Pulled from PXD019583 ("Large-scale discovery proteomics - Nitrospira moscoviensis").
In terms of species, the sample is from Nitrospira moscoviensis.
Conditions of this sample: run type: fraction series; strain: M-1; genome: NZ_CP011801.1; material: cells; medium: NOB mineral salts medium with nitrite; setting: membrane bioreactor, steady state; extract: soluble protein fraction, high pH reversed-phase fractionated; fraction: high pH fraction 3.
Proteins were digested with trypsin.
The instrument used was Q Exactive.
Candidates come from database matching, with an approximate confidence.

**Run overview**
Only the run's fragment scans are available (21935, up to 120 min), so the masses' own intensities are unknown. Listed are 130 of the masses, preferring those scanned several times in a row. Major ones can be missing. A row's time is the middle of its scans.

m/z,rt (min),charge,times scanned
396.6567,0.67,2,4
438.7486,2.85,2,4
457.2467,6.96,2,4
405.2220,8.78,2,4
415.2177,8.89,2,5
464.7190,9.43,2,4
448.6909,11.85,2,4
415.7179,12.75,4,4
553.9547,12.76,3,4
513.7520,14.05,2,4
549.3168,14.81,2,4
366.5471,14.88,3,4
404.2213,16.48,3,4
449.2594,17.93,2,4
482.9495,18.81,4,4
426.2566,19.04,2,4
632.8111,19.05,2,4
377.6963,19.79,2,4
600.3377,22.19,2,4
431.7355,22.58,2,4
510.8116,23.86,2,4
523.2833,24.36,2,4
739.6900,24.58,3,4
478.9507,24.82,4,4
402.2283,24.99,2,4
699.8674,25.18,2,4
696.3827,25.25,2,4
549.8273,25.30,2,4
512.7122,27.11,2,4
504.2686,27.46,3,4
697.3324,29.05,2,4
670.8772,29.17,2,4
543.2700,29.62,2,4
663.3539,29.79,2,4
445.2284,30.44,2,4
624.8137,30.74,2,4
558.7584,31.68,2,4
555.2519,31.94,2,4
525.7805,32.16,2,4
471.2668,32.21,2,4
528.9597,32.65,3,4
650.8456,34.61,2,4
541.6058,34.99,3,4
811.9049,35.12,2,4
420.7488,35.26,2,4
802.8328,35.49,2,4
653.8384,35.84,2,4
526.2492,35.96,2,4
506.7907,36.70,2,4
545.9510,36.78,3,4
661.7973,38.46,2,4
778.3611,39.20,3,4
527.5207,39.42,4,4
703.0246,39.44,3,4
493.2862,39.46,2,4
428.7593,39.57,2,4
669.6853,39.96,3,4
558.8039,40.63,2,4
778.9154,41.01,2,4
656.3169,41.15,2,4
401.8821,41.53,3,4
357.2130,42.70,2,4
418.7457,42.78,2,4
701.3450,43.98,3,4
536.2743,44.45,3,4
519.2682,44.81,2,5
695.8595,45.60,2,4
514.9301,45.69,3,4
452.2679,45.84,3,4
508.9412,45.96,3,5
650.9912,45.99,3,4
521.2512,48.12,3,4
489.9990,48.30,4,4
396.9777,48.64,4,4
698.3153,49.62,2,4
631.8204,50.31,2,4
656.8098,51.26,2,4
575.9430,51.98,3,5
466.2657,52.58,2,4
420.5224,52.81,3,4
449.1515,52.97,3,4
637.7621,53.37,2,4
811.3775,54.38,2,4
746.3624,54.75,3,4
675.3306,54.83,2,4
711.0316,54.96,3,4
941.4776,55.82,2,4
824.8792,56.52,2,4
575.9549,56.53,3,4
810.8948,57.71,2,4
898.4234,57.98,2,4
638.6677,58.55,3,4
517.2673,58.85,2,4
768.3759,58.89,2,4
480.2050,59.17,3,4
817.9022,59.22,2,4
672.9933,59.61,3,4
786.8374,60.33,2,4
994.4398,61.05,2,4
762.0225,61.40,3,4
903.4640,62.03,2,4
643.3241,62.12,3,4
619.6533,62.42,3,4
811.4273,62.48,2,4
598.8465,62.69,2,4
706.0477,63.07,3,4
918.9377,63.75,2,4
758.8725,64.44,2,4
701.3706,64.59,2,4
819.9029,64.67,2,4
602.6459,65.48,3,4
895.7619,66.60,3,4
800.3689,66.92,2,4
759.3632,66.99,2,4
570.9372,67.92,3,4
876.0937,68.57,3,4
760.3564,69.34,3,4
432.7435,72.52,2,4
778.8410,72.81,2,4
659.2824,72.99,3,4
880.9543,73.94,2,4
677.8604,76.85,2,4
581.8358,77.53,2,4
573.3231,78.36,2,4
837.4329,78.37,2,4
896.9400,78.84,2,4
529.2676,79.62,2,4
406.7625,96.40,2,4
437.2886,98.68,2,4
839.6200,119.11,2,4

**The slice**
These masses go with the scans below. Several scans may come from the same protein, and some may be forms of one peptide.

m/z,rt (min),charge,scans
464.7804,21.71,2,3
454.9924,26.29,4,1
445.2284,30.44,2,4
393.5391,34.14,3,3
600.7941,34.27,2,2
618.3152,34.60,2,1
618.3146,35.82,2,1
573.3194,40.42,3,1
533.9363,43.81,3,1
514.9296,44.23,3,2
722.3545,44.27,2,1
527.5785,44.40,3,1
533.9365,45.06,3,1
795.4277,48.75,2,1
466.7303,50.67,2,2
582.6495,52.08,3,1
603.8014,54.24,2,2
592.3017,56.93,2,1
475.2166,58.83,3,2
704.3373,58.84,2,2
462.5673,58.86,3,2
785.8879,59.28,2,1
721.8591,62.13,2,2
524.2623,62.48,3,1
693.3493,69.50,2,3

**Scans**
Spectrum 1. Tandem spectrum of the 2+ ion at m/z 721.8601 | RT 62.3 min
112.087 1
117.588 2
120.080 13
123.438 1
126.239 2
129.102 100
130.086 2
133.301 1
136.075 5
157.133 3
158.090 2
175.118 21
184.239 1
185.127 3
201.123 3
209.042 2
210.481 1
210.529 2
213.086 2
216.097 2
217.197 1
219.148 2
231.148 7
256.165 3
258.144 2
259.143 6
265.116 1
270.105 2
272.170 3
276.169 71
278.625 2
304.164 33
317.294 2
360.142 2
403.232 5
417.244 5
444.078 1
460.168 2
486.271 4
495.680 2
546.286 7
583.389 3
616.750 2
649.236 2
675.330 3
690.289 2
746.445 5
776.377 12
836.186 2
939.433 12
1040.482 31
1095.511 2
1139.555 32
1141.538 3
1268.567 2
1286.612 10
Top hit: (+57.02)-VFVTYTEELER [probable]
From: Co-chaperonin GroES (groS, A0A0K2GAU8)
Annotated peaks: {"y1": 175.118, "y3": 417.244, "y4": 546.286, "y5": 675.330, "y6": 776.377, "y7": 939.433, "y8": 1040.482, "y10": 1286.612, "b2": 304.164, "b3": 403.232, "b9": 1139.555, "y1-17": 158.090, "b4-18": 486.271, "a1": 129.102, "a2": 276.169, "int. VT": 201.123, "int. TY": 265.116, "R-17 immonium": 112.087, "F immonium": 120.080, "Y immonium": 136.075}

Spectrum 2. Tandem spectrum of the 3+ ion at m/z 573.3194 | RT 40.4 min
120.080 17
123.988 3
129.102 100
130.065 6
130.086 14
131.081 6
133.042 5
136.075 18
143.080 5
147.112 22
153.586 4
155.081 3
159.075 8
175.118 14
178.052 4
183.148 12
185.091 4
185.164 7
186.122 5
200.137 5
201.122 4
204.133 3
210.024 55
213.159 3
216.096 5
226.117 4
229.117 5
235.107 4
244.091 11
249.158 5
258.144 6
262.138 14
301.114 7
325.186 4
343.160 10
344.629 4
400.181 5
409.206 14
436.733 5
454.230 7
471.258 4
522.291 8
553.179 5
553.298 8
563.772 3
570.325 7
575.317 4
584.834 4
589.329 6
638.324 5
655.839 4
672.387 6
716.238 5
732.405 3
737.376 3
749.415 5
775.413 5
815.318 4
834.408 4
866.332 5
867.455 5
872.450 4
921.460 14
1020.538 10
Top hit: KVENVKVGDQVLFDK [confident]
From: Co-chaperonin GroES (groS, A0A0K2GAU8)
Annotated peaks: {"y1": 147.112, "y2": 262.138, "y3": 409.206, "y4": 522.291, "y6": 749.415, "y8": 921.460, "y9": 1020.538, "b4": 471.258, "b5": 570.325, "y1-18": 129.102, "y1-17": 130.086, "y13-17^2+": 737.376, "b4-17": 454.230, "b5-17": 553.298, "int. GDQ": 301.114, "int. VEN": 343.160, "int. VGDQ": 400.181, "F immonium": 120.080}

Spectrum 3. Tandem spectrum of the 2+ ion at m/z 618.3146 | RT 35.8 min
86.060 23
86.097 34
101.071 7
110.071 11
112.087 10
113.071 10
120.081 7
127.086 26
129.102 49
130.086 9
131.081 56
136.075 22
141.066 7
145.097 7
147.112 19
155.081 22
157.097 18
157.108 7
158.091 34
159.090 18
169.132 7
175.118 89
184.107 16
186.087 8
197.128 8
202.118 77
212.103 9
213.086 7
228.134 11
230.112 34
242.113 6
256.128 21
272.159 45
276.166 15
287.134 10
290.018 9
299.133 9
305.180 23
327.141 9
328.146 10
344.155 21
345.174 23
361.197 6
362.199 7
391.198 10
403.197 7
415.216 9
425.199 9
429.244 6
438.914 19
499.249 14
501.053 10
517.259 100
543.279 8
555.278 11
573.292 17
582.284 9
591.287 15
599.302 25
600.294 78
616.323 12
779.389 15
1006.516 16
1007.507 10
Top hit: (+57.02)-TAGGIYVPDSAK [likely]
From: Co-chaperonin GroES (groS, A0A0K2GAU8), if the peptide is right
Annotated peaks: {"y1": 147.112, "y3": 305.180, "y5": 517.259, "y6": 616.323, "y7": 779.389, "y10": 1006.516, "b2": 230.112, "b3": 287.134, "b4": 344.155, "y1-18": 129.102, "y1-17": 130.086, "y5-18": 499.249, "y6-17": 599.302, "b2-18": 212.103, "a1": 131.081, "a2": 202.118, "int. AGG": 186.087, "int. GGI": 228.134, "int. GGIY": 391.198, "L/I immonium": 86.097, "Y immonium": 136.075}

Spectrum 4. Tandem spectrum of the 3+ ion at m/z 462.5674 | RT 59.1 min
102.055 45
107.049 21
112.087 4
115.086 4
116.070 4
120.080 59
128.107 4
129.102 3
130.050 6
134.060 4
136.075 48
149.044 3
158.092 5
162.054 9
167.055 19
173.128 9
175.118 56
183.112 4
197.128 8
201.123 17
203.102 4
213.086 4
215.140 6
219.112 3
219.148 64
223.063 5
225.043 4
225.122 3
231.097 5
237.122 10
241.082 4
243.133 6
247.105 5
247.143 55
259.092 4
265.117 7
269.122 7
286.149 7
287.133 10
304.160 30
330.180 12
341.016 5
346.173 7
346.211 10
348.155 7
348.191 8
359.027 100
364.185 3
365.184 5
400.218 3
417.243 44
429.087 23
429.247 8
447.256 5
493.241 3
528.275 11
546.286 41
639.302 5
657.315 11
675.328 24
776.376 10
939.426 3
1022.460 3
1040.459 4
Against scan 1, this peptide measures about 57.03 Da lighter. The peaks in common include scan 1's y1, y3, y4, y5 and y6. Shifted by that mass: scan 1's b2 to 247.143, b3 to 346.211.
Top hit: VFVTYTEELER [confident]
From: Co-chaperonin GroES (groS, A0A0K2GAU8)
Annotated peaks: {"y1": 175.118, "y2": 304.160, "y3": 417.243, "y4": 546.286, "y5": 675.328, "y6": 776.376, "b2": 247.143, "b3": 346.211, "b4": 447.256, "y1-17": 158.092, "y2-18": 286.149, "y2-17": 287.133, "y3-17": 400.218, "y4-18": 528.275, "y5-18": 657.315, "b4-18": 429.247, "a2": 219.148, "int. VT-28": 173.128, "int. VT-18": 183.112, "int. VT": 201.123, "int. TE-28": 203.102, "int. TE-18": 213.086, "int. EL-28": 215.140, "int. EL-18": 225.122, "int. TE": 231.097, "int. TY-28": 237.122, "int. EE-18": 241.082, "int. EL": 243.133, "int. TY-18": 247.105, "int. EE": 259.092, "int. TY": 265.117, "int. FVT-18": 330.180, "int. VTY-18": 346.173, "int. FVT": 348.191, "int. VTY": 364.185, "E immonium": 102.055, "R-17 immonium": 112.087, "F immonium": 120.080, "Y immonium": 136.075}

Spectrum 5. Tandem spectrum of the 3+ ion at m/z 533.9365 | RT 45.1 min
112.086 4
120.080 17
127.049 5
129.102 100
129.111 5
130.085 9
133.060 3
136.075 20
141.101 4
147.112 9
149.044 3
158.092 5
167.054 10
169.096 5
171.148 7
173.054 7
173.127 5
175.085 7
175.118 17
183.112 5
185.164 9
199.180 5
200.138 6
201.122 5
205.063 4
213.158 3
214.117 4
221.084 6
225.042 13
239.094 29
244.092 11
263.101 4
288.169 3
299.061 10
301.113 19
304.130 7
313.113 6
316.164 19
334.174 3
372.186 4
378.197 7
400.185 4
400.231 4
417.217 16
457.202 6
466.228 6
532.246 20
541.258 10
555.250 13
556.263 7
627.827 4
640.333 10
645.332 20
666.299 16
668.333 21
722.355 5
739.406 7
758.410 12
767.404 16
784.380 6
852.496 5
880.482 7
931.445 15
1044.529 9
Top hit: (+57.02)-VGDQVLFDKYSGSK [probable]
From: Co-chaperonin GroES (groS, A0A0K2GAU8)
Annotated peaks: {"y1": 147.112, "y4": 378.197, "y5": 541.258, "y7": 784.380, "y8^2+": 466.228, "y9": 1044.529, "y13^2+": 722.355, "b2": 214.117, "b4": 457.202, "b5": 556.263, "b8": 931.445, "y1-17": 130.085, "a1": 129.102, "int. GDQ": 301.113, "F immonium": 120.080, "Y immonium": 136.075}

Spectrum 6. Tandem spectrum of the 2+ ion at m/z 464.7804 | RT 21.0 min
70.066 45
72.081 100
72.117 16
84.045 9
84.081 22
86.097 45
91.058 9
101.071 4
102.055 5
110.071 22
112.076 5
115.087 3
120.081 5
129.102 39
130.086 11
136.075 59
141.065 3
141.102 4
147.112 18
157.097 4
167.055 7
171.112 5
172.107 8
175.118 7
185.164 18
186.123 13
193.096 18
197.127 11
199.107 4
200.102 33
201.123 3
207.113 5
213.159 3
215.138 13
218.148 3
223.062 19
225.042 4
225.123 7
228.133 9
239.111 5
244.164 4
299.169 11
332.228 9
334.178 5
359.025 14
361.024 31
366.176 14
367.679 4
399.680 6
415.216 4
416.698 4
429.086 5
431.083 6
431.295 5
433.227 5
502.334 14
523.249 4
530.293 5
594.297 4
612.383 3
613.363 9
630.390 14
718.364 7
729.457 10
Top hit: (+43.01)-GVVQAVGKK [likely]
From: Co-chaperonin GroES (groS, A0A0K2GAU8), if the peptide is right
Annotated peaks: {"y1": 147.112, "y3": 332.228, "y4": 431.295, "y5": 502.334, "y6": 630.390, "y7": 729.457, "b2": 200.102, "b3": 299.169, "y1-18": 129.102, "y1-17": 130.086, "y6-17": 613.363, "a2": 172.107, "int. AVG": 228.133, "V immonium": 72.081, "Q-17 immonium": 84.045, "K-17 immonium": 84.081, "Q immonium": 101.071}

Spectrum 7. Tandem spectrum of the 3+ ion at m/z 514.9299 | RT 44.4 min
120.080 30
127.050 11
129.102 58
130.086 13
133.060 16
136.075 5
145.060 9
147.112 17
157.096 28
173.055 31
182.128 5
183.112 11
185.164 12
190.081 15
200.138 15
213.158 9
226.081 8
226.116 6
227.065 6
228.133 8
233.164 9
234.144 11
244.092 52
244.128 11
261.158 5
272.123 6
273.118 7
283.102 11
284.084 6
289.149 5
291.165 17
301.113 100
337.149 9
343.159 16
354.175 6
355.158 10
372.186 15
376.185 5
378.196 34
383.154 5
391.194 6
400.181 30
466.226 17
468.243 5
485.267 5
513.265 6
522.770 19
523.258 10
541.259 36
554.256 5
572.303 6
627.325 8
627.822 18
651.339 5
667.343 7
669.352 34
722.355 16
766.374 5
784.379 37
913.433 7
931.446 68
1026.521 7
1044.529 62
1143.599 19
Against scan 5, this peptide measures about 57.02 Da lighter. Recurring here: scan 5's y1, y4, y5, y7, y8^2+, y9 and y13^2+. Shifted by that mass: scan 5's b2 to 157.096, b4 to 400.181.
Top hit: VGDQVLFDKYSGSK [confident]
From: Co-chaperonin GroES (groS, A0A0K2GAU8)
Annotated peaks: {"y1": 147.112, "y2": 234.144, "y3": 291.165, "y4": 378.196, "y5": 541.259, "y6": 669.352, "y7": 784.379, "y8": 931.446, "y8^2+": 466.226, "y9": 1044.529, "y9^2+": 522.770, "y10": 1143.599, "y10^2+": 572.303, "y13^2+": 722.355, "b2": 157.096, "b3": 272.123, "b4": 400.181, "y1-17": 130.086, "y6-18": 651.339, "y7-18": 766.374, "y8-18": 913.433, "y9-18": 1026.521, "y11-18^2+": 627.325, "y11-17^2+": 627.822, "b4-17": 383.154, "a2": 129.102, "a3": 244.128, "a4": 372.186, "int. SG-18": 127.050, "int. SG": 145.060, "int. GD": 173.055, "int. VL-28": 185.164, "int. QV-28": 200.138, "int. VL": 213.158, "int. QV": 228.133, "int. LF-28": 233.164, "int. DQ": 244.092, "int. LF": 261.158, "int. GDQ": 301.113, "int. DQV": 343.159, "int. LFD": 376.185, "int. FDK": 391.194, "int. FDKY": 554.256, "F immonium": 120.080, "Y immonium": 136.075}

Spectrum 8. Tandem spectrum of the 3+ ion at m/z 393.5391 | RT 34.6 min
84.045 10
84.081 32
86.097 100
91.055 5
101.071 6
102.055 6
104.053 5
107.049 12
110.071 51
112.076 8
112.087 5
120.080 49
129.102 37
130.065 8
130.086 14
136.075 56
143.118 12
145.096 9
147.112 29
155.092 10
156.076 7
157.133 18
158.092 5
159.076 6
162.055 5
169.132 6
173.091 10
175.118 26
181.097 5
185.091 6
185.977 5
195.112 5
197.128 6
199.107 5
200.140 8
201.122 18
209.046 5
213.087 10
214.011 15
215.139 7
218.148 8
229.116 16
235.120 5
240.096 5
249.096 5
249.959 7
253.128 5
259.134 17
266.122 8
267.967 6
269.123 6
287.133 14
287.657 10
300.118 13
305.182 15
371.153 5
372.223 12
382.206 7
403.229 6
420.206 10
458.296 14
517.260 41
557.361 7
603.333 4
Top hit: TAGGIYVPDSAK [confident]
From: Co-chaperonin GroES (groS, A0A0K2GAU8)
Annotated peaks: {"y1": 147.112, "y2": 218.148, "y3": 305.182, "y4": 420.206, "y5": 517.260, "y5^2+": 259.134, "b2": 173.091, "b4": 287.133, "y1-18": 129.102, "y1-17": 130.086, "y2-18": 200.140, "y2-17": 201.122, "b4-18": 269.123, "b5-18": 382.206, "a2": 145.096, "int. PDS": 300.118, "int. PDSA": 371.153, "K-17 immonium": 84.081, "L/I immonium": 86.097, "Y immonium": 136.075}

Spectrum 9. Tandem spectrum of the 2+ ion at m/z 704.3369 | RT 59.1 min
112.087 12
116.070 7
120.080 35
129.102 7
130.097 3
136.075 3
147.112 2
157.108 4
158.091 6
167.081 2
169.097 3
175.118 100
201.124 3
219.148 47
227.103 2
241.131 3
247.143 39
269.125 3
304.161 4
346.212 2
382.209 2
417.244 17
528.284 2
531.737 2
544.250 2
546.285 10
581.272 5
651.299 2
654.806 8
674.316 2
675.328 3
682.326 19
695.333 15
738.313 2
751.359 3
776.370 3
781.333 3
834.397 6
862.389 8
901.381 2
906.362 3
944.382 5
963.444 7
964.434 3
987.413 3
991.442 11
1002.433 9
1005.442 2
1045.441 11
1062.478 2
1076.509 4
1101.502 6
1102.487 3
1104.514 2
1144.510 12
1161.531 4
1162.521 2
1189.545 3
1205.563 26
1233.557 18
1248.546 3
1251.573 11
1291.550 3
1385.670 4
Top hit: no reliable match

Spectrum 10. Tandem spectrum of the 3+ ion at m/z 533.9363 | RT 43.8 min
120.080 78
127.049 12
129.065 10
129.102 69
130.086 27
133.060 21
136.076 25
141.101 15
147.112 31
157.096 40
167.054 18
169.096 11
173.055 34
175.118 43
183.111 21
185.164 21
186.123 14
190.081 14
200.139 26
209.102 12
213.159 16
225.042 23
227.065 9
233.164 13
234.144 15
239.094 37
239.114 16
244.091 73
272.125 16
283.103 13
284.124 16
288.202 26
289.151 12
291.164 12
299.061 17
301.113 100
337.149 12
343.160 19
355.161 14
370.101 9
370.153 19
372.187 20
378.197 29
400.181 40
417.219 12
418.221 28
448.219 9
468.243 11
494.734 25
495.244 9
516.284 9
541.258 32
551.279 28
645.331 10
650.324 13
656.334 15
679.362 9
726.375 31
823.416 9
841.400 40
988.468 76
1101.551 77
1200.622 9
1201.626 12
The same precursor as scan 5. A modification may sit on another residue here, which would move the fragments between the two sites. The peaks in common include that scan's y1, y4 and y5.
Top hit: VGDQVLFDK(+57.02)YSGSK [probable]
From: Co-chaperonin GroES (groS, A0A0K2GAU8)
Annotated peaks: {"y1": 147.112, "y2": 234.144, "y3": 291.164, "y4": 378.197, "y5": 541.258, "y6": 726.375, "y7": 841.400, "y8": 988.468, "y8^2+": 494.734, "y9": 1101.551, "y9^2+": 551.279, "y10": 1200.622, "b2": 157.096, "b3": 272.125, "b4": 400.181, "y1-17": 130.086, "y11-17^2+": 656.334, "a2": 129.102, "a4": 372.187, "int. GD": 173.055, "int. VL-28": 185.164, "int. VL": 213.159, "int. DQ": 244.091, "int. GDQ": 301.113, "int. DQV": 343.160, "int. FDK(+57.02)": 448.219, "F immonium": 120.080, "Y immonium": 136.076, "y10 isotope": 1201.626}

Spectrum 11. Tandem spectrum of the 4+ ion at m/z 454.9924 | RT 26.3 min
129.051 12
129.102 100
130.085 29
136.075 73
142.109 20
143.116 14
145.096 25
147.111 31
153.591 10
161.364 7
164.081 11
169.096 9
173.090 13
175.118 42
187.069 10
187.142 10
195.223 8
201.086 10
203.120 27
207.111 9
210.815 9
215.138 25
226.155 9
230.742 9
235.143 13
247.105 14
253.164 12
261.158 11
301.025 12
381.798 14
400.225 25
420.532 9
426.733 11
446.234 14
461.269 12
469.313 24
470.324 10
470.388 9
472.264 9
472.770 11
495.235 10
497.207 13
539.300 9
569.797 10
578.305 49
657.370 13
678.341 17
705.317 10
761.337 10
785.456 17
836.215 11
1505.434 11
Against scan 8, the neutral mass is about 638.35 Da heavier. Recurring here: scan 8's b2. Moved by the same mass, divided by the ion's charge: scan 8's y1 to 785.456 (y6 here), y5^2+ to 578.305 (y10^2+ here).
Top hit: TAGGIYVPDSAKEKPQR [probable]
From: Co-chaperonin GroES (groS, A0A0K2GAU8)
Annotated peaks: {"y1": 175.118, "y3": 400.225, "y5": 657.370, "y6": 785.456, "y8^2+": 472.264, "y10^2+": 578.305, "b2": 173.090, "y10-17^2+": 569.797, "a2": 145.096, "Y immonium": 136.075, "y8^2+ isotope": 472.770}

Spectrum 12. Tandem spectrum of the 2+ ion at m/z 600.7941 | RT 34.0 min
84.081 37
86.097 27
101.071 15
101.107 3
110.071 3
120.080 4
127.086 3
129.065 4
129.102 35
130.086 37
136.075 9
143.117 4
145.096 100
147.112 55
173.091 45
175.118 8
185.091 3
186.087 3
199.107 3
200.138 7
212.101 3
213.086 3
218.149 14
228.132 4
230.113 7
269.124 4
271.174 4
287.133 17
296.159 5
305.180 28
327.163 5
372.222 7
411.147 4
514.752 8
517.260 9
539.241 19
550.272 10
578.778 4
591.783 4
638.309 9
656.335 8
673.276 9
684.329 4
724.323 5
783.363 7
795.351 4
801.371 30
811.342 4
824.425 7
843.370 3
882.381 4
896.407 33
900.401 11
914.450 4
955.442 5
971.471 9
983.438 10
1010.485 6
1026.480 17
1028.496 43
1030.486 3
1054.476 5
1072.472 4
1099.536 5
Relative to scan 8, this peptide measures about 21.98 Da heavier. Shared peaks include scan 8's b2, b4, y1, y2 and y3. Shifted by that mass: that scan's y5 to 539.241.
Top hit: TAGGIYVPDSAK plus a sodium ion in place of a proton (+21.982 Da), site not determined [probable]
From: Co-chaperonin GroES (groS, A0A0K2GAU8)
Annotated peaks: {"y1": 147.112, "y2": 218.149, "y3": 305.180, "y5": 539.241, "y6": 638.309, "y7": 801.371, "y8": 914.450, "y9": 971.471, "y10": 1028.496, "y10^2+": 514.752, "y11": 1099.536, "y11^2+": 550.272, "b2": 173.091, "b3": 230.113, "b4": 287.133, "b9": 896.407, "b10": 983.438, "b11": 1054.476, "y1-18": 129.102, "y1-17": 130.086, "y2-18": 200.138, "y7-18": 783.363, "y10-18": 1010.485, "b3-18": 212.101, "b4-18": 269.124, "a2": 145.096, "a10": 955.442, "a11": 1026.480, "parent-18^2+": 591.783, "int. AG-28": 101.071, "int. AG": 129.065, "int. AGG": 186.087, "int. GGI": 228.132, "K-17 immonium": 84.081, "L/I immonium": 86.097, "K immonium": 101.107, "Y immonium": 136.075}

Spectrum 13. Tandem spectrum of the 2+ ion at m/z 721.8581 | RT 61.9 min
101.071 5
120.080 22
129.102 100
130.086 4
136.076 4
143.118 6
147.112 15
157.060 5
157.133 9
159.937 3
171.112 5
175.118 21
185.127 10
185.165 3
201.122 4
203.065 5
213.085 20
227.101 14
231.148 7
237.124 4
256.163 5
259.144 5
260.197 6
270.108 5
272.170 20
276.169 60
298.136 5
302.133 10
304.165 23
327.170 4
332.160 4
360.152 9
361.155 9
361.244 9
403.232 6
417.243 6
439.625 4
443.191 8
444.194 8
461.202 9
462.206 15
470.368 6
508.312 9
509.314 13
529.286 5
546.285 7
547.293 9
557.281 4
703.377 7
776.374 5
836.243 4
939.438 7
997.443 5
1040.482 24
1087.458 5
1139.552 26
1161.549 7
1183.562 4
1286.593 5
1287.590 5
The same precursor as scan 1 and at about the same time. The peaks in common include scan 1's b3, b9, y1, y3, y4, y6, y7 and y8.
Top hit: (+57.02)-VFVTYTEELER [likely]
From: Co-chaperonin GroES (groS, A0A0K2GAU8), if the peptide is right
Annotated peaks: {"y1": 175.118, "y3": 417.243, "y4": 546.285, "y6": 776.374, "y7": 939.438, "y8": 1040.482, "b2": 304.165, "b3": 403.232, "b9": 1139.552, "a1": 129.102, "a2": 276.169, "int. VT": 201.122, "F immonium": 120.080, "Y immonium": 136.076}

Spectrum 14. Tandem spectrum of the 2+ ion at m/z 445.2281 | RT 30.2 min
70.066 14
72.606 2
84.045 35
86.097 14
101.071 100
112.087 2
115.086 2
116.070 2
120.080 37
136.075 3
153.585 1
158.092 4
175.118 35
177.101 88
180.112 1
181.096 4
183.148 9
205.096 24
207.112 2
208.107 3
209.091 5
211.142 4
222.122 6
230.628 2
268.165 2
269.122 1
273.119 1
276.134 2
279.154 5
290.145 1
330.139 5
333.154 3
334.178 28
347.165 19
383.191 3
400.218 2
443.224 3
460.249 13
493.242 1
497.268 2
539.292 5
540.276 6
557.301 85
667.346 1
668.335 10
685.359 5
Top hit: GFQPLGDR [confident]
From: Co-chaperonin GroES (groS, A0A0K2GAU8)
Annotated peaks: {"y1": 175.118, "y2": 290.145, "y3": 347.165, "y4": 460.249, "y4^2+": 230.628, "y5": 557.301, "y5^2+": 279.154, "y6": 685.359, "b2": 205.096, "b3": 333.154, "y1-17": 158.092, "y2-17": 273.119, "y3-17": 330.139, "y4-17": 443.224, "y5-18": 539.292, "y5-17": 540.276, "y6-18": 667.346, "y6-17": 668.335, "y6-18^2+": 334.178, "a2": 177.101, "int. PL-28": 183.148, "int. PL": 211.142, "int. PLG": 268.165, "int. FQ": 276.134, "int. PLGD": 383.191, "P immonium": 70.066, "Q-17 immonium": 84.045, "L/I immonium": 86.097, "Q immonium": 101.071, "R-17 immonium": 112.087, "F immonium": 120.080}

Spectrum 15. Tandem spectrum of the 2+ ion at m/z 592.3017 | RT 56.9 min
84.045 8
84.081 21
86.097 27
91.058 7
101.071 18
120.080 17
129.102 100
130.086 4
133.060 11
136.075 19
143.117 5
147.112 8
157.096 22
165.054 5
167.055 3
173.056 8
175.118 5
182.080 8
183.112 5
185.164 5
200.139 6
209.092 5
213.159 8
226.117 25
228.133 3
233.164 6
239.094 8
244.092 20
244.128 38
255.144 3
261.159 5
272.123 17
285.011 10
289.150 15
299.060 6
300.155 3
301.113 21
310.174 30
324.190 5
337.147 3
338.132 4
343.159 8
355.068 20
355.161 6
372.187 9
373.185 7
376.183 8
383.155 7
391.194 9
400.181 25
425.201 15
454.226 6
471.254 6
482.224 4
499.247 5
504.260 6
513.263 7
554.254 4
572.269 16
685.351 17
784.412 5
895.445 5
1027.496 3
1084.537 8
Relative to scan 7, this peptide measures about 359.18 Da lighter. Shared peaks include that scan's b2, b3 and b4. Shifted by that mass: scan 7's y5 to 182.080 (y1 here), y6 to 310.174 (y2 here), y7 to 425.201 (y3 here), y8 to 572.269 (y4 here), y9 to 685.351 (y5 here).
Top hit: VGDQVLFDKY [confident]
From: Co-chaperonin GroES (groS, A0A0K2GAU8)
Annotated peaks: {"y1": 182.080, "y2": 310.174, "y3": 425.201, "y4": 572.269, "y5": 685.351, "y8": 1027.496, "b2": 157.096, "b3": 272.123, "b4": 400.181, "b5": 499.247, "y4-18": 554.254, "y7-17": 895.445, "b4-17": 383.155, "b5-17": 482.224, "a2": 129.102, "a3": 244.128, "a4": 372.187, "a5": 471.254, "int. GD": 173.056, "int. VL-28": 185.164, "int. QV-28": 200.139, "int. VL": 213.159, "int. QV": 228.133, "int. LF-28": 233.164, "int. DQ": 244.092, "int. LF": 261.159, "int. GDQ": 301.113, "int. DQV": 343.159, "int. LFD": 376.183, "int. FDK": 391.194, "Q-17 immonium": 84.045, "K-17 immonium": 84.081, "L/I immonium": 86.097, "Q immonium": 101.071, "F immonium": 120.080, "Y immonium": 136.075}

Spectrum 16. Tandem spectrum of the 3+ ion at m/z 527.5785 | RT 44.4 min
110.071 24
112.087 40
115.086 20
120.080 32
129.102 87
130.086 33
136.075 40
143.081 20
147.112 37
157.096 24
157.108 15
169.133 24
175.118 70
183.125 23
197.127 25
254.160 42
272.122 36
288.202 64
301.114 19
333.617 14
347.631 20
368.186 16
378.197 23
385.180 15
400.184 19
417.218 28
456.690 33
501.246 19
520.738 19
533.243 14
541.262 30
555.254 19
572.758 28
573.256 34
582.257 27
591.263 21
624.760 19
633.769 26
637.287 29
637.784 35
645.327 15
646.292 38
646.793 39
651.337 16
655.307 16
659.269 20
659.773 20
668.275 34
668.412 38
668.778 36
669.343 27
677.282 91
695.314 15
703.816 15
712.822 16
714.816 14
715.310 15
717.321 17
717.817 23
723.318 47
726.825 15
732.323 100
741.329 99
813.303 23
Against scan 7, the neutral mass is about 37.95 Da heavier. The peaks in common include scan 7's b2, b3, b4, y1, y4 and y5. Moved by the same mass, divided by the ion's charge: that scan's y13^2+ to 741.329.
Top hit: VGDQVLFDKYSGSK plus a calcium ion in place of two protons (+37.947 Da), site not determined [probable]
From: Co-chaperonin GroES (groS, A0A0K2GAU8)
Annotated peaks: {"y1": 147.112, "y4": 378.197, "y5": 541.262, "y11^2+": 655.307, "y12^2+": 712.822, "y13^2+": 741.329, "b2": 157.096, "b3": 272.122, "b4": 400.184, "b9^2+": 520.738, "b13^2+": 717.817, "y1-17": 130.086, "y6-18": 651.337, "y11-18^2+": 646.292, "y11-17^2+": 646.793, "y12-18^2+": 703.816, "y13-18^2+": 732.323, "a2": 129.102, "int. GDQ": 301.114, "F immonium": 120.080, "Y immonium": 136.075}

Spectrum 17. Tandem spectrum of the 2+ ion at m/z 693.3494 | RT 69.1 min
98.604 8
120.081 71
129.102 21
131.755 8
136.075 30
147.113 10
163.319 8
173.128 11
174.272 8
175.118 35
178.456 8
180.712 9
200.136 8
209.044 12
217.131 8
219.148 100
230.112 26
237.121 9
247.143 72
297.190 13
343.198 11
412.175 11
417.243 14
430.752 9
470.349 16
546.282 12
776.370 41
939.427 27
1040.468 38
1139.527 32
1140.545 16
Same neutral mass as scan 4, at another charge, but 10 min later. Recurring here: scan 4's b2, y1, y3, y4 and y6.
Top hit: VFVTYTEELER [confident]
From: Co-chaperonin GroES (groS, A0A0K2GAU8)
Annotated peaks: {"y1": 175.118, "y3": 417.243, "y4": 546.282, "y6": 776.370, "y7": 939.427, "y8": 1040.468, "y9": 1139.527, "b2": 247.143, "a2": 219.148, "F immonium": 120.081, "Y immonium": 136.075}

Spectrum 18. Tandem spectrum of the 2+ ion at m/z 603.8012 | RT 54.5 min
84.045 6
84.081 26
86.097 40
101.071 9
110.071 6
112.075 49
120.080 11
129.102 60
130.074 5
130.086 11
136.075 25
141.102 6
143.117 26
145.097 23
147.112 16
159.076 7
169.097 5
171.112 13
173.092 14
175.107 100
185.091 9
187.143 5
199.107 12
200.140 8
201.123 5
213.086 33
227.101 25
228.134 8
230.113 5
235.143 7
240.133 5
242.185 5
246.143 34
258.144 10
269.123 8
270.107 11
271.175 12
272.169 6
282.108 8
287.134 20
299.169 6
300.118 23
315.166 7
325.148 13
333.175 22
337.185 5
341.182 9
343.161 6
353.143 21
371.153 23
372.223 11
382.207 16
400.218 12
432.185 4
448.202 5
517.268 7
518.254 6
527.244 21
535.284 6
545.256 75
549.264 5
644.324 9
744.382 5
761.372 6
Compared with scan 8, the neutral mass is about 27.99 Da heavier. Recurring here: that scan's b2, b4 and y1. Moved by the same mass: that scan's y3 to 333.175, y4 to 448.202, y5 to 545.256.
Top hit: TAGGIYVPDS(+27.99)AK [likely]
From: Co-chaperonin GroES (groS, A0A0K2GAU8), if the peptide is right
Annotated peaks: {"y1": 147.112, "y3": 333.175, "y4": 448.202, "y5": 545.256, "y6": 644.324, "b2": 173.092, "b3": 230.113, "b4": 287.134, "b5": 400.218, "y1-18": 129.102, "y1-17": 130.086, "y2-18": 200.140, "y2-17": 201.123, "y3-18": 315.166, "y5-18": 527.244, "b4-18": 269.123, "b5-18": 382.207, "a2": 145.097, "a5": 372.223, "int. GGI": 228.134, "int. AGGI": 299.169, "K-17 immonium": 84.081, "L/I immonium": 86.097, "Y immonium": 136.075}

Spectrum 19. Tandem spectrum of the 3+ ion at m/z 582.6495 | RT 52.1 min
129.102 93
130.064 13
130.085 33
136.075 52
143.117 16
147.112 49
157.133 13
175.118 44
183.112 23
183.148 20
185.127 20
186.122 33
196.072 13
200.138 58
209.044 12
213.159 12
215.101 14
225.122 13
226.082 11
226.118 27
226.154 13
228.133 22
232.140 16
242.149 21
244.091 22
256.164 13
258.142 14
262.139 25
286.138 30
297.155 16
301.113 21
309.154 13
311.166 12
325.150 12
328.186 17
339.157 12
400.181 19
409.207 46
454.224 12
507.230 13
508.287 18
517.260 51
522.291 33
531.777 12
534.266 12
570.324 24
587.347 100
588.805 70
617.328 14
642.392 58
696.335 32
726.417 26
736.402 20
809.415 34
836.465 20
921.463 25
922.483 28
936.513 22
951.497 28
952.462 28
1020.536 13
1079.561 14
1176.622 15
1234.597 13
Relative to scan 2, this peptide measures about 27.99 Da heavier. Shared peaks include scan 2's b5, y1, y2, y3, y4, y8 and y9.
Top hit: KVENVK(+27.99)VGDQVLFDK [likely]; alternatively K(+27.99)VENVKVGDQVLFDK [unlikely]
From: Co-chaperonin GroES (groS, A0A0K2GAU8)
Annotated peaks (top candidate): {"y1": 147.112, "y2": 262.139, "y3": 409.207, "y4": 522.291, "y8": 921.463, "y9": 1020.536, "y10": 1176.622, "y14^2+": 809.415, "b5": 570.324, "b6": 726.417, "y1-18": 129.102, "y1-17": 130.085, "b4-17": 454.224, "int. GDQ": 301.113, "int. VGDQ": 400.181}

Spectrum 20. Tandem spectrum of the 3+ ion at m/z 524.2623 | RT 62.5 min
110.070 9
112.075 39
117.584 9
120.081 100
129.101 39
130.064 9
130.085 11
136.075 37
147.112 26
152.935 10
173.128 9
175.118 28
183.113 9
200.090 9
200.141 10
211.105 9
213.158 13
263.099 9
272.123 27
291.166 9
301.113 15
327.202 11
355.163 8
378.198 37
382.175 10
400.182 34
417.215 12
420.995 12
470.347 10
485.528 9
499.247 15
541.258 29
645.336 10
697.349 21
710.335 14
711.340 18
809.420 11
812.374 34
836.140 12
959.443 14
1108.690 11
Relative to scan 7, the neutral mass is about 28.00 Da heavier. The peaks in common include that scan's b3, b4, y1, y3, y4 and y5. Shifted by that mass: that scan's y6 to 697.349, y7 to 812.374, y8 to 959.443.
Top hit: VGDQVLFDK(+27.99)YSGSK [probable]
From: Co-chaperonin GroES (groS, A0A0K2GAU8)
Annotated peaks: {"y1": 147.112, "y3": 291.166, "y4": 378.198, "y5": 541.258, "y6": 697.349, "y7": 812.374, "y8": 959.443, "b3": 272.123, "b4": 400.182, "b5": 499.247, "y1-17": 130.085, "b4-18": 382.175, "a2": 129.101, "int. VL": 213.158, "int. FD": 263.099, "int. GDQ": 301.113, "F immonium": 120.081, "Y immonium": 136.075}

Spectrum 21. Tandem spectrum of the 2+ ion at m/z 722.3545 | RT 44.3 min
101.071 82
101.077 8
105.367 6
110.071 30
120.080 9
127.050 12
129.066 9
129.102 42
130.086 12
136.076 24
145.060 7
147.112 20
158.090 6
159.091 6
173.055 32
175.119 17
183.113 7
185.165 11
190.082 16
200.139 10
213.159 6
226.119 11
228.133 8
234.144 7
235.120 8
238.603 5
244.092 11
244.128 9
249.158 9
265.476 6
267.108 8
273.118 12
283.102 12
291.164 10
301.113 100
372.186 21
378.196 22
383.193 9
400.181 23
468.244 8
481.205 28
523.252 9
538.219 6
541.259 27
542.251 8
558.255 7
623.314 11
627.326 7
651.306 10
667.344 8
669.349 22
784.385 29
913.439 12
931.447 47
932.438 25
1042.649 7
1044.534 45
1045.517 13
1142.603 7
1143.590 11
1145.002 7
Compared with scan 7, the neutral mass is about 99.07 Da lighter. Recurring here: that scan's y3, y4, y5, y6, y7, y8, y9 and y10. Moved by the same mass: scan 7's b3 to 173.055 (b2 here), b4 to 301.113 (b3 here).
Top hit: GDQVLFDKYSGSK [confident]
From: Co-chaperonin GroES (groS, A0A0K2GAU8)
Annotated peaks: {"y1": 147.112, "y2": 234.144, "y3": 291.164, "y4": 378.196, "y5": 541.259, "y6": 669.349, "y7": 784.385, "y8": 931.447, "y9": 1044.534, "y10": 1143.590, "b2": 173.055, "b3": 301.113, "b4": 400.181, "y1-18": 129.102, "y1-17": 130.086, "y5-18": 523.252, "y8-18": 913.439, "y11-18^2+": 627.326, "b3-18": 283.102, "a2": 145.060, "a3": 273.118, "a4": 372.186, "int. VL-28": 185.165, "int. QV-28": 200.139, "int. VL": 213.159, "int. QV": 228.133, "int. DQ": 244.092, "int. DK": 244.128, "Q immonium": 101.071, "F immonium": 120.080, "Y immonium": 136.076}

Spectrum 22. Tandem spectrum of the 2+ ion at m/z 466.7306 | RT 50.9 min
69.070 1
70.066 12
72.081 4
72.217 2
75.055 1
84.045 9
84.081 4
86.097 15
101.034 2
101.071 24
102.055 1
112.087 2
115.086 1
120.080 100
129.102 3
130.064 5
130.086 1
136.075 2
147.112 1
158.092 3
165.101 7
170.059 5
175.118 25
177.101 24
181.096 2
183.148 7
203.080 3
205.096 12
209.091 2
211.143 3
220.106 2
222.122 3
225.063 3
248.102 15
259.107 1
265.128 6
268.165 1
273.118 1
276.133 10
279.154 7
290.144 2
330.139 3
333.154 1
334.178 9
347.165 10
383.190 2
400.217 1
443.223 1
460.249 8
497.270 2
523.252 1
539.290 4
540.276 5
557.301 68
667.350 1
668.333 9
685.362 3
Against scan 14, this peptide measures about 43.00 Da heavier. Recurring here: that scan's y1, y2, y3, y4, y5, y5^2+ and y6. Shifted by that mass: scan 14's b2 to 248.102.
Top hit: (+43.01)-GFQPLGDR [probable]
From: Co-chaperonin GroES (groS, A0A0K2GAU8)
Annotated peaks: {"y1": 175.118, "y2": 290.144, "y3": 347.165, "y4": 460.249, "y5": 557.301, "y5^2+": 279.154, "y6": 685.362, "b1": 101.034, "b2": 248.102, "y1-17": 158.092, "y2-17": 273.118, "y3-17": 330.139, "y4-17": 443.223, "y5-18": 539.290, "y5-17": 540.276, "y6-18": 667.350, "y6-17": 668.333, "y6-18^2+": 334.178, "a2": 220.106, "int. PL-28": 183.148, "int. PL": 211.143, "int. PLG": 268.165, "int. FQ": 276.133, "int. PLGD": 383.190, "P immonium": 70.066, "Q-17 immonium": 84.045, "L/I immonium": 86.097, "Q immonium": 101.071, "R-17 immonium": 112.087, "F immonium": 120.080}

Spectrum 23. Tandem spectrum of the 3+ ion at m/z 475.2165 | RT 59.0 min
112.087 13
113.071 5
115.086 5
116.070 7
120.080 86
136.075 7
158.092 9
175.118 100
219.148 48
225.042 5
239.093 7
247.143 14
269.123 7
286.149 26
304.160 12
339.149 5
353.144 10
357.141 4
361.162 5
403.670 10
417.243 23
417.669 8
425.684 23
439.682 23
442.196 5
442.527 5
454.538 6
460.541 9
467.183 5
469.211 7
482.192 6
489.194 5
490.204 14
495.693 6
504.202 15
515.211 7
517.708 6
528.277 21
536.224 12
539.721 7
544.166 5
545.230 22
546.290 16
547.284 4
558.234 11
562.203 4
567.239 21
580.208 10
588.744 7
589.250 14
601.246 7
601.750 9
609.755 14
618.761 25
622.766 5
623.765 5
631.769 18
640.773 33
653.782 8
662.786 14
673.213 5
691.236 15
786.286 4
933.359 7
Against scan 17, the neutral mass is about 37.94 Da heavier. Shared peaks include scan 17's b2, y1, y3 and y4.
Top hit: VFVTYTEELER, carrying a calcium ion in place of two protons (+37.947 Da) at an undetermined site [probable]
From: Co-chaperonin GroES (groS, A0A0K2GAU8)
Annotated peaks: {"y1": 175.118, "y2": 304.160, "y3": 417.243, "y4": 546.290, "y5^2+": 357.141, "y7^2+": 489.194, "y8^2+": 539.721, "y9^2+": 589.250, "y10^2+": 662.786, "y10^3+": 442.196, "b2": 247.143, "y1-17": 158.092, "y2-18": 286.149, "y4-18": 528.277, "y10-18^2+": 653.782, "a2": 219.148, "parent-18^3+": 469.211, "R-17 immonium": 112.087, "F immonium": 120.080, "Y immonium": 136.075, "y10^3+ isotope": 442.527}

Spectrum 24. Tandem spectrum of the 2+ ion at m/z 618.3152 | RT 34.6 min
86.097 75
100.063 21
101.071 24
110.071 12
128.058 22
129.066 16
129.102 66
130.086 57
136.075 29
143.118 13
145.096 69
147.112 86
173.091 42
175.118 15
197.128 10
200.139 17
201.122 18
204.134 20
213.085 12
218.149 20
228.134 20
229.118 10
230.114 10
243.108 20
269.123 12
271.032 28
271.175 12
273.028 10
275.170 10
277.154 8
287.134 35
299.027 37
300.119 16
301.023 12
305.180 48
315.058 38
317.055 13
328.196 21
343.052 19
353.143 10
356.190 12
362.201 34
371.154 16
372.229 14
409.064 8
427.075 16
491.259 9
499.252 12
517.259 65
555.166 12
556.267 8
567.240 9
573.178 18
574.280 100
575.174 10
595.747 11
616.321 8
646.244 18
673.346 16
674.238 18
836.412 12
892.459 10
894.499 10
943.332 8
Relative to scan 8, this peptide measures about 57.02 Da heavier. Recurring here: that scan's b2, b4, y1, y2 and y3. Moved by the same mass: scan 8's y5 to 574.280.
Top hit: TAGGIYVPD(+57.02)SAK [likely]
From: Co-chaperonin GroES (groS, A0A0K2GAU8), if the peptide is right
Annotated peaks: {"y1": 147.112, "y2": 218.149, "y3": 305.180, "y5": 574.280, "y6": 673.346, "y7": 836.412, "b2": 173.091, "b3": 230.114, "b4": 287.134, "y1-18": 129.102, "y1-17": 130.086, "y2-18": 200.139, "y2-17": 201.122, "y5-18": 556.267, "b4-18": 269.123, "a2": 145.096, "int. AG-28": 101.071, "int. AG": 129.066, "int. VP": 197.128, "int. GGI": 228.134, "int. IY": 277.154, "L/I immonium": 86.097, "Y immonium": 136.075}

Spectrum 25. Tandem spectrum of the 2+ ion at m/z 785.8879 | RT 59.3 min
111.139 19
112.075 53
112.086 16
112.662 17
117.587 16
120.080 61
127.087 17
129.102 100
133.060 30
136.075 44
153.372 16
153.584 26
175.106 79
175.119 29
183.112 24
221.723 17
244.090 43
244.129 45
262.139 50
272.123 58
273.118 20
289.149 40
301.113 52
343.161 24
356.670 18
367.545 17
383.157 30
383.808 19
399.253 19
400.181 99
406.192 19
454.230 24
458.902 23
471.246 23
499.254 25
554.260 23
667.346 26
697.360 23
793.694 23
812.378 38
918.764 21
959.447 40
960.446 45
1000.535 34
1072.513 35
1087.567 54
Same neutral mass as scan 20, in a different charge state, but 3 min earlier. A modification may sit on another residue here, which would move the fragments between the two sites. Shared peaks include that scan's b3, b4, b5, y6, y7 and y8.
Top hit: VGDQVLFDKYSGSK(+27.99) [likely]; alternatively VGDQVLFDKYSGS(+27.99)K [unlikely]
From: Co-chaperonin GroES (groS, A0A0K2GAU8)
Annotated peaks (top candidate): {"y1": 175.106, "y2": 262.139, "y4": 406.192, "y6": 697.360, "y7": 812.378, "y8": 959.447, "y9": 1072.513, "b3": 272.123, "b4": 400.181, "b5": 499.254, "b4-17": 383.157, "a2": 129.102, "a3": 244.129, "int. DQ": 244.090, "int. GDQ": 301.113, "int. DQV": 343.161, "int. FDKY": 554.260, "F immonium": 120.080, "Y immonium": 136.075, "y8 isotope": 960.446}

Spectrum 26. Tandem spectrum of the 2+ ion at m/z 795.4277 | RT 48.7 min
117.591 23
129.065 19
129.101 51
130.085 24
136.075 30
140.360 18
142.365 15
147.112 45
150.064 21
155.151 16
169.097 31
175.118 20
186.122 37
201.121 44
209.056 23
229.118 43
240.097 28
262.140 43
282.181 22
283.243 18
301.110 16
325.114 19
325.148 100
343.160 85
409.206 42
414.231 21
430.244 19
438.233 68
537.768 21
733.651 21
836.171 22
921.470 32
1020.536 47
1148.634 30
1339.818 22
Relative to scan 2, this peptide measures about 128.10 Da lighter. Recurring here: scan 2's y1, y2, y3, y8 and y9. Shifted by that mass: scan 2's b4 to 343.160 (b3 here).
Top hit: VENVKVGDQVLFDK [confident]
From: Co-chaperonin GroES (groS, A0A0K2GAU8)
Annotated peaks: {"y1": 147.112, "y2": 262.140, "y3": 409.206, "y8": 921.470, "y9": 1020.536, "y10": 1148.634, "b2": 229.118, "b3": 343.160, "y1-18": 129.101, "y1-17": 130.085, "b3-18": 325.148, "a2": 201.121}

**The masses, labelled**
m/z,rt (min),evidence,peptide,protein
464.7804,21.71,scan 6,(+43.01)-GVVQAVGKK (uncertain),"groS, if the peptide is right"
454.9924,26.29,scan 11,TAGGIYVPDSAKEKPQR,groS
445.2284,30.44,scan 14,GFQPLGDR,groS
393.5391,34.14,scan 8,TAGGIYVPDSAK,groS
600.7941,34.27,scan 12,TAGGIYVPDSAK + a sodium ion in place of a proton (+21.982 Da) (site open),groS
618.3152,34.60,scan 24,TAGGIYVPD(+57.02)SAK (uncertain),"groS, if the peptide is right"
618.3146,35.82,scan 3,(+57.02)-TAGGIYVPDSAK (uncertain),"groS, if the peptide is right"
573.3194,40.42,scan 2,KVENVKVGDQVLFDK,groS
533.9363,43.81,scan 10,VGDQVLFDK(+57.02)YSGSK,groS
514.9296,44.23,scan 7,VGDQVLFDKYSGSK,groS
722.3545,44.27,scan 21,GDQVLFDKYSGSK,groS
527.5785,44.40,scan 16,"VGDQVLFDKYSGSK, carrying a calcium ion in place of two protons (+37.947 Da) at an undetermined site",groS
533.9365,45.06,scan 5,(+57.02)-VGDQVLFDKYSGSK,groS
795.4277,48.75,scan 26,VENVKVGDQVLFDK,groS
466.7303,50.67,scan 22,(+43.01)-GFQPLGDR,groS
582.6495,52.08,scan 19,KVENVK(+27.99)VGDQVLFDK (site uncertain),groS
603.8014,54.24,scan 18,TAGGIYVPDS(+27.99)AK (uncertain),"groS, if the peptide is right"
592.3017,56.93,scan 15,VGDQVLFDKY,groS
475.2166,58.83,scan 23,VFVTYTEELER + a calcium ion in place of two protons (+37.947 Da) (site open),groS
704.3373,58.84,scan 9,unknown,-
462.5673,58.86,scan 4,VFVTYTEELER,groS
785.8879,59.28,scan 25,VGDQVLFDKYSGSK(+27.99) (site uncertain),groS
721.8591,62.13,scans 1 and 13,(+57.02)-VFVTYTEELER,groS
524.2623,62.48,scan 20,VGDQVLFDK(+27.99)YSGSK,groS
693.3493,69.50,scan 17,VFVTYTEELER,groS

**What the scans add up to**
- Scans 1, 2, 4, 5, 7, 8, 10, 11, 12, 14, 15, 16, 17, 19, 20, 21, 22, 23, 25 and 26: 9 peptides of Co-chaperonin GroES (groS, A0A0K2GAU8). These scans cover residues 14-49 and 58-77 of its 99 residues. Scans 3, 6, 13, 18 and 24 may belong here too.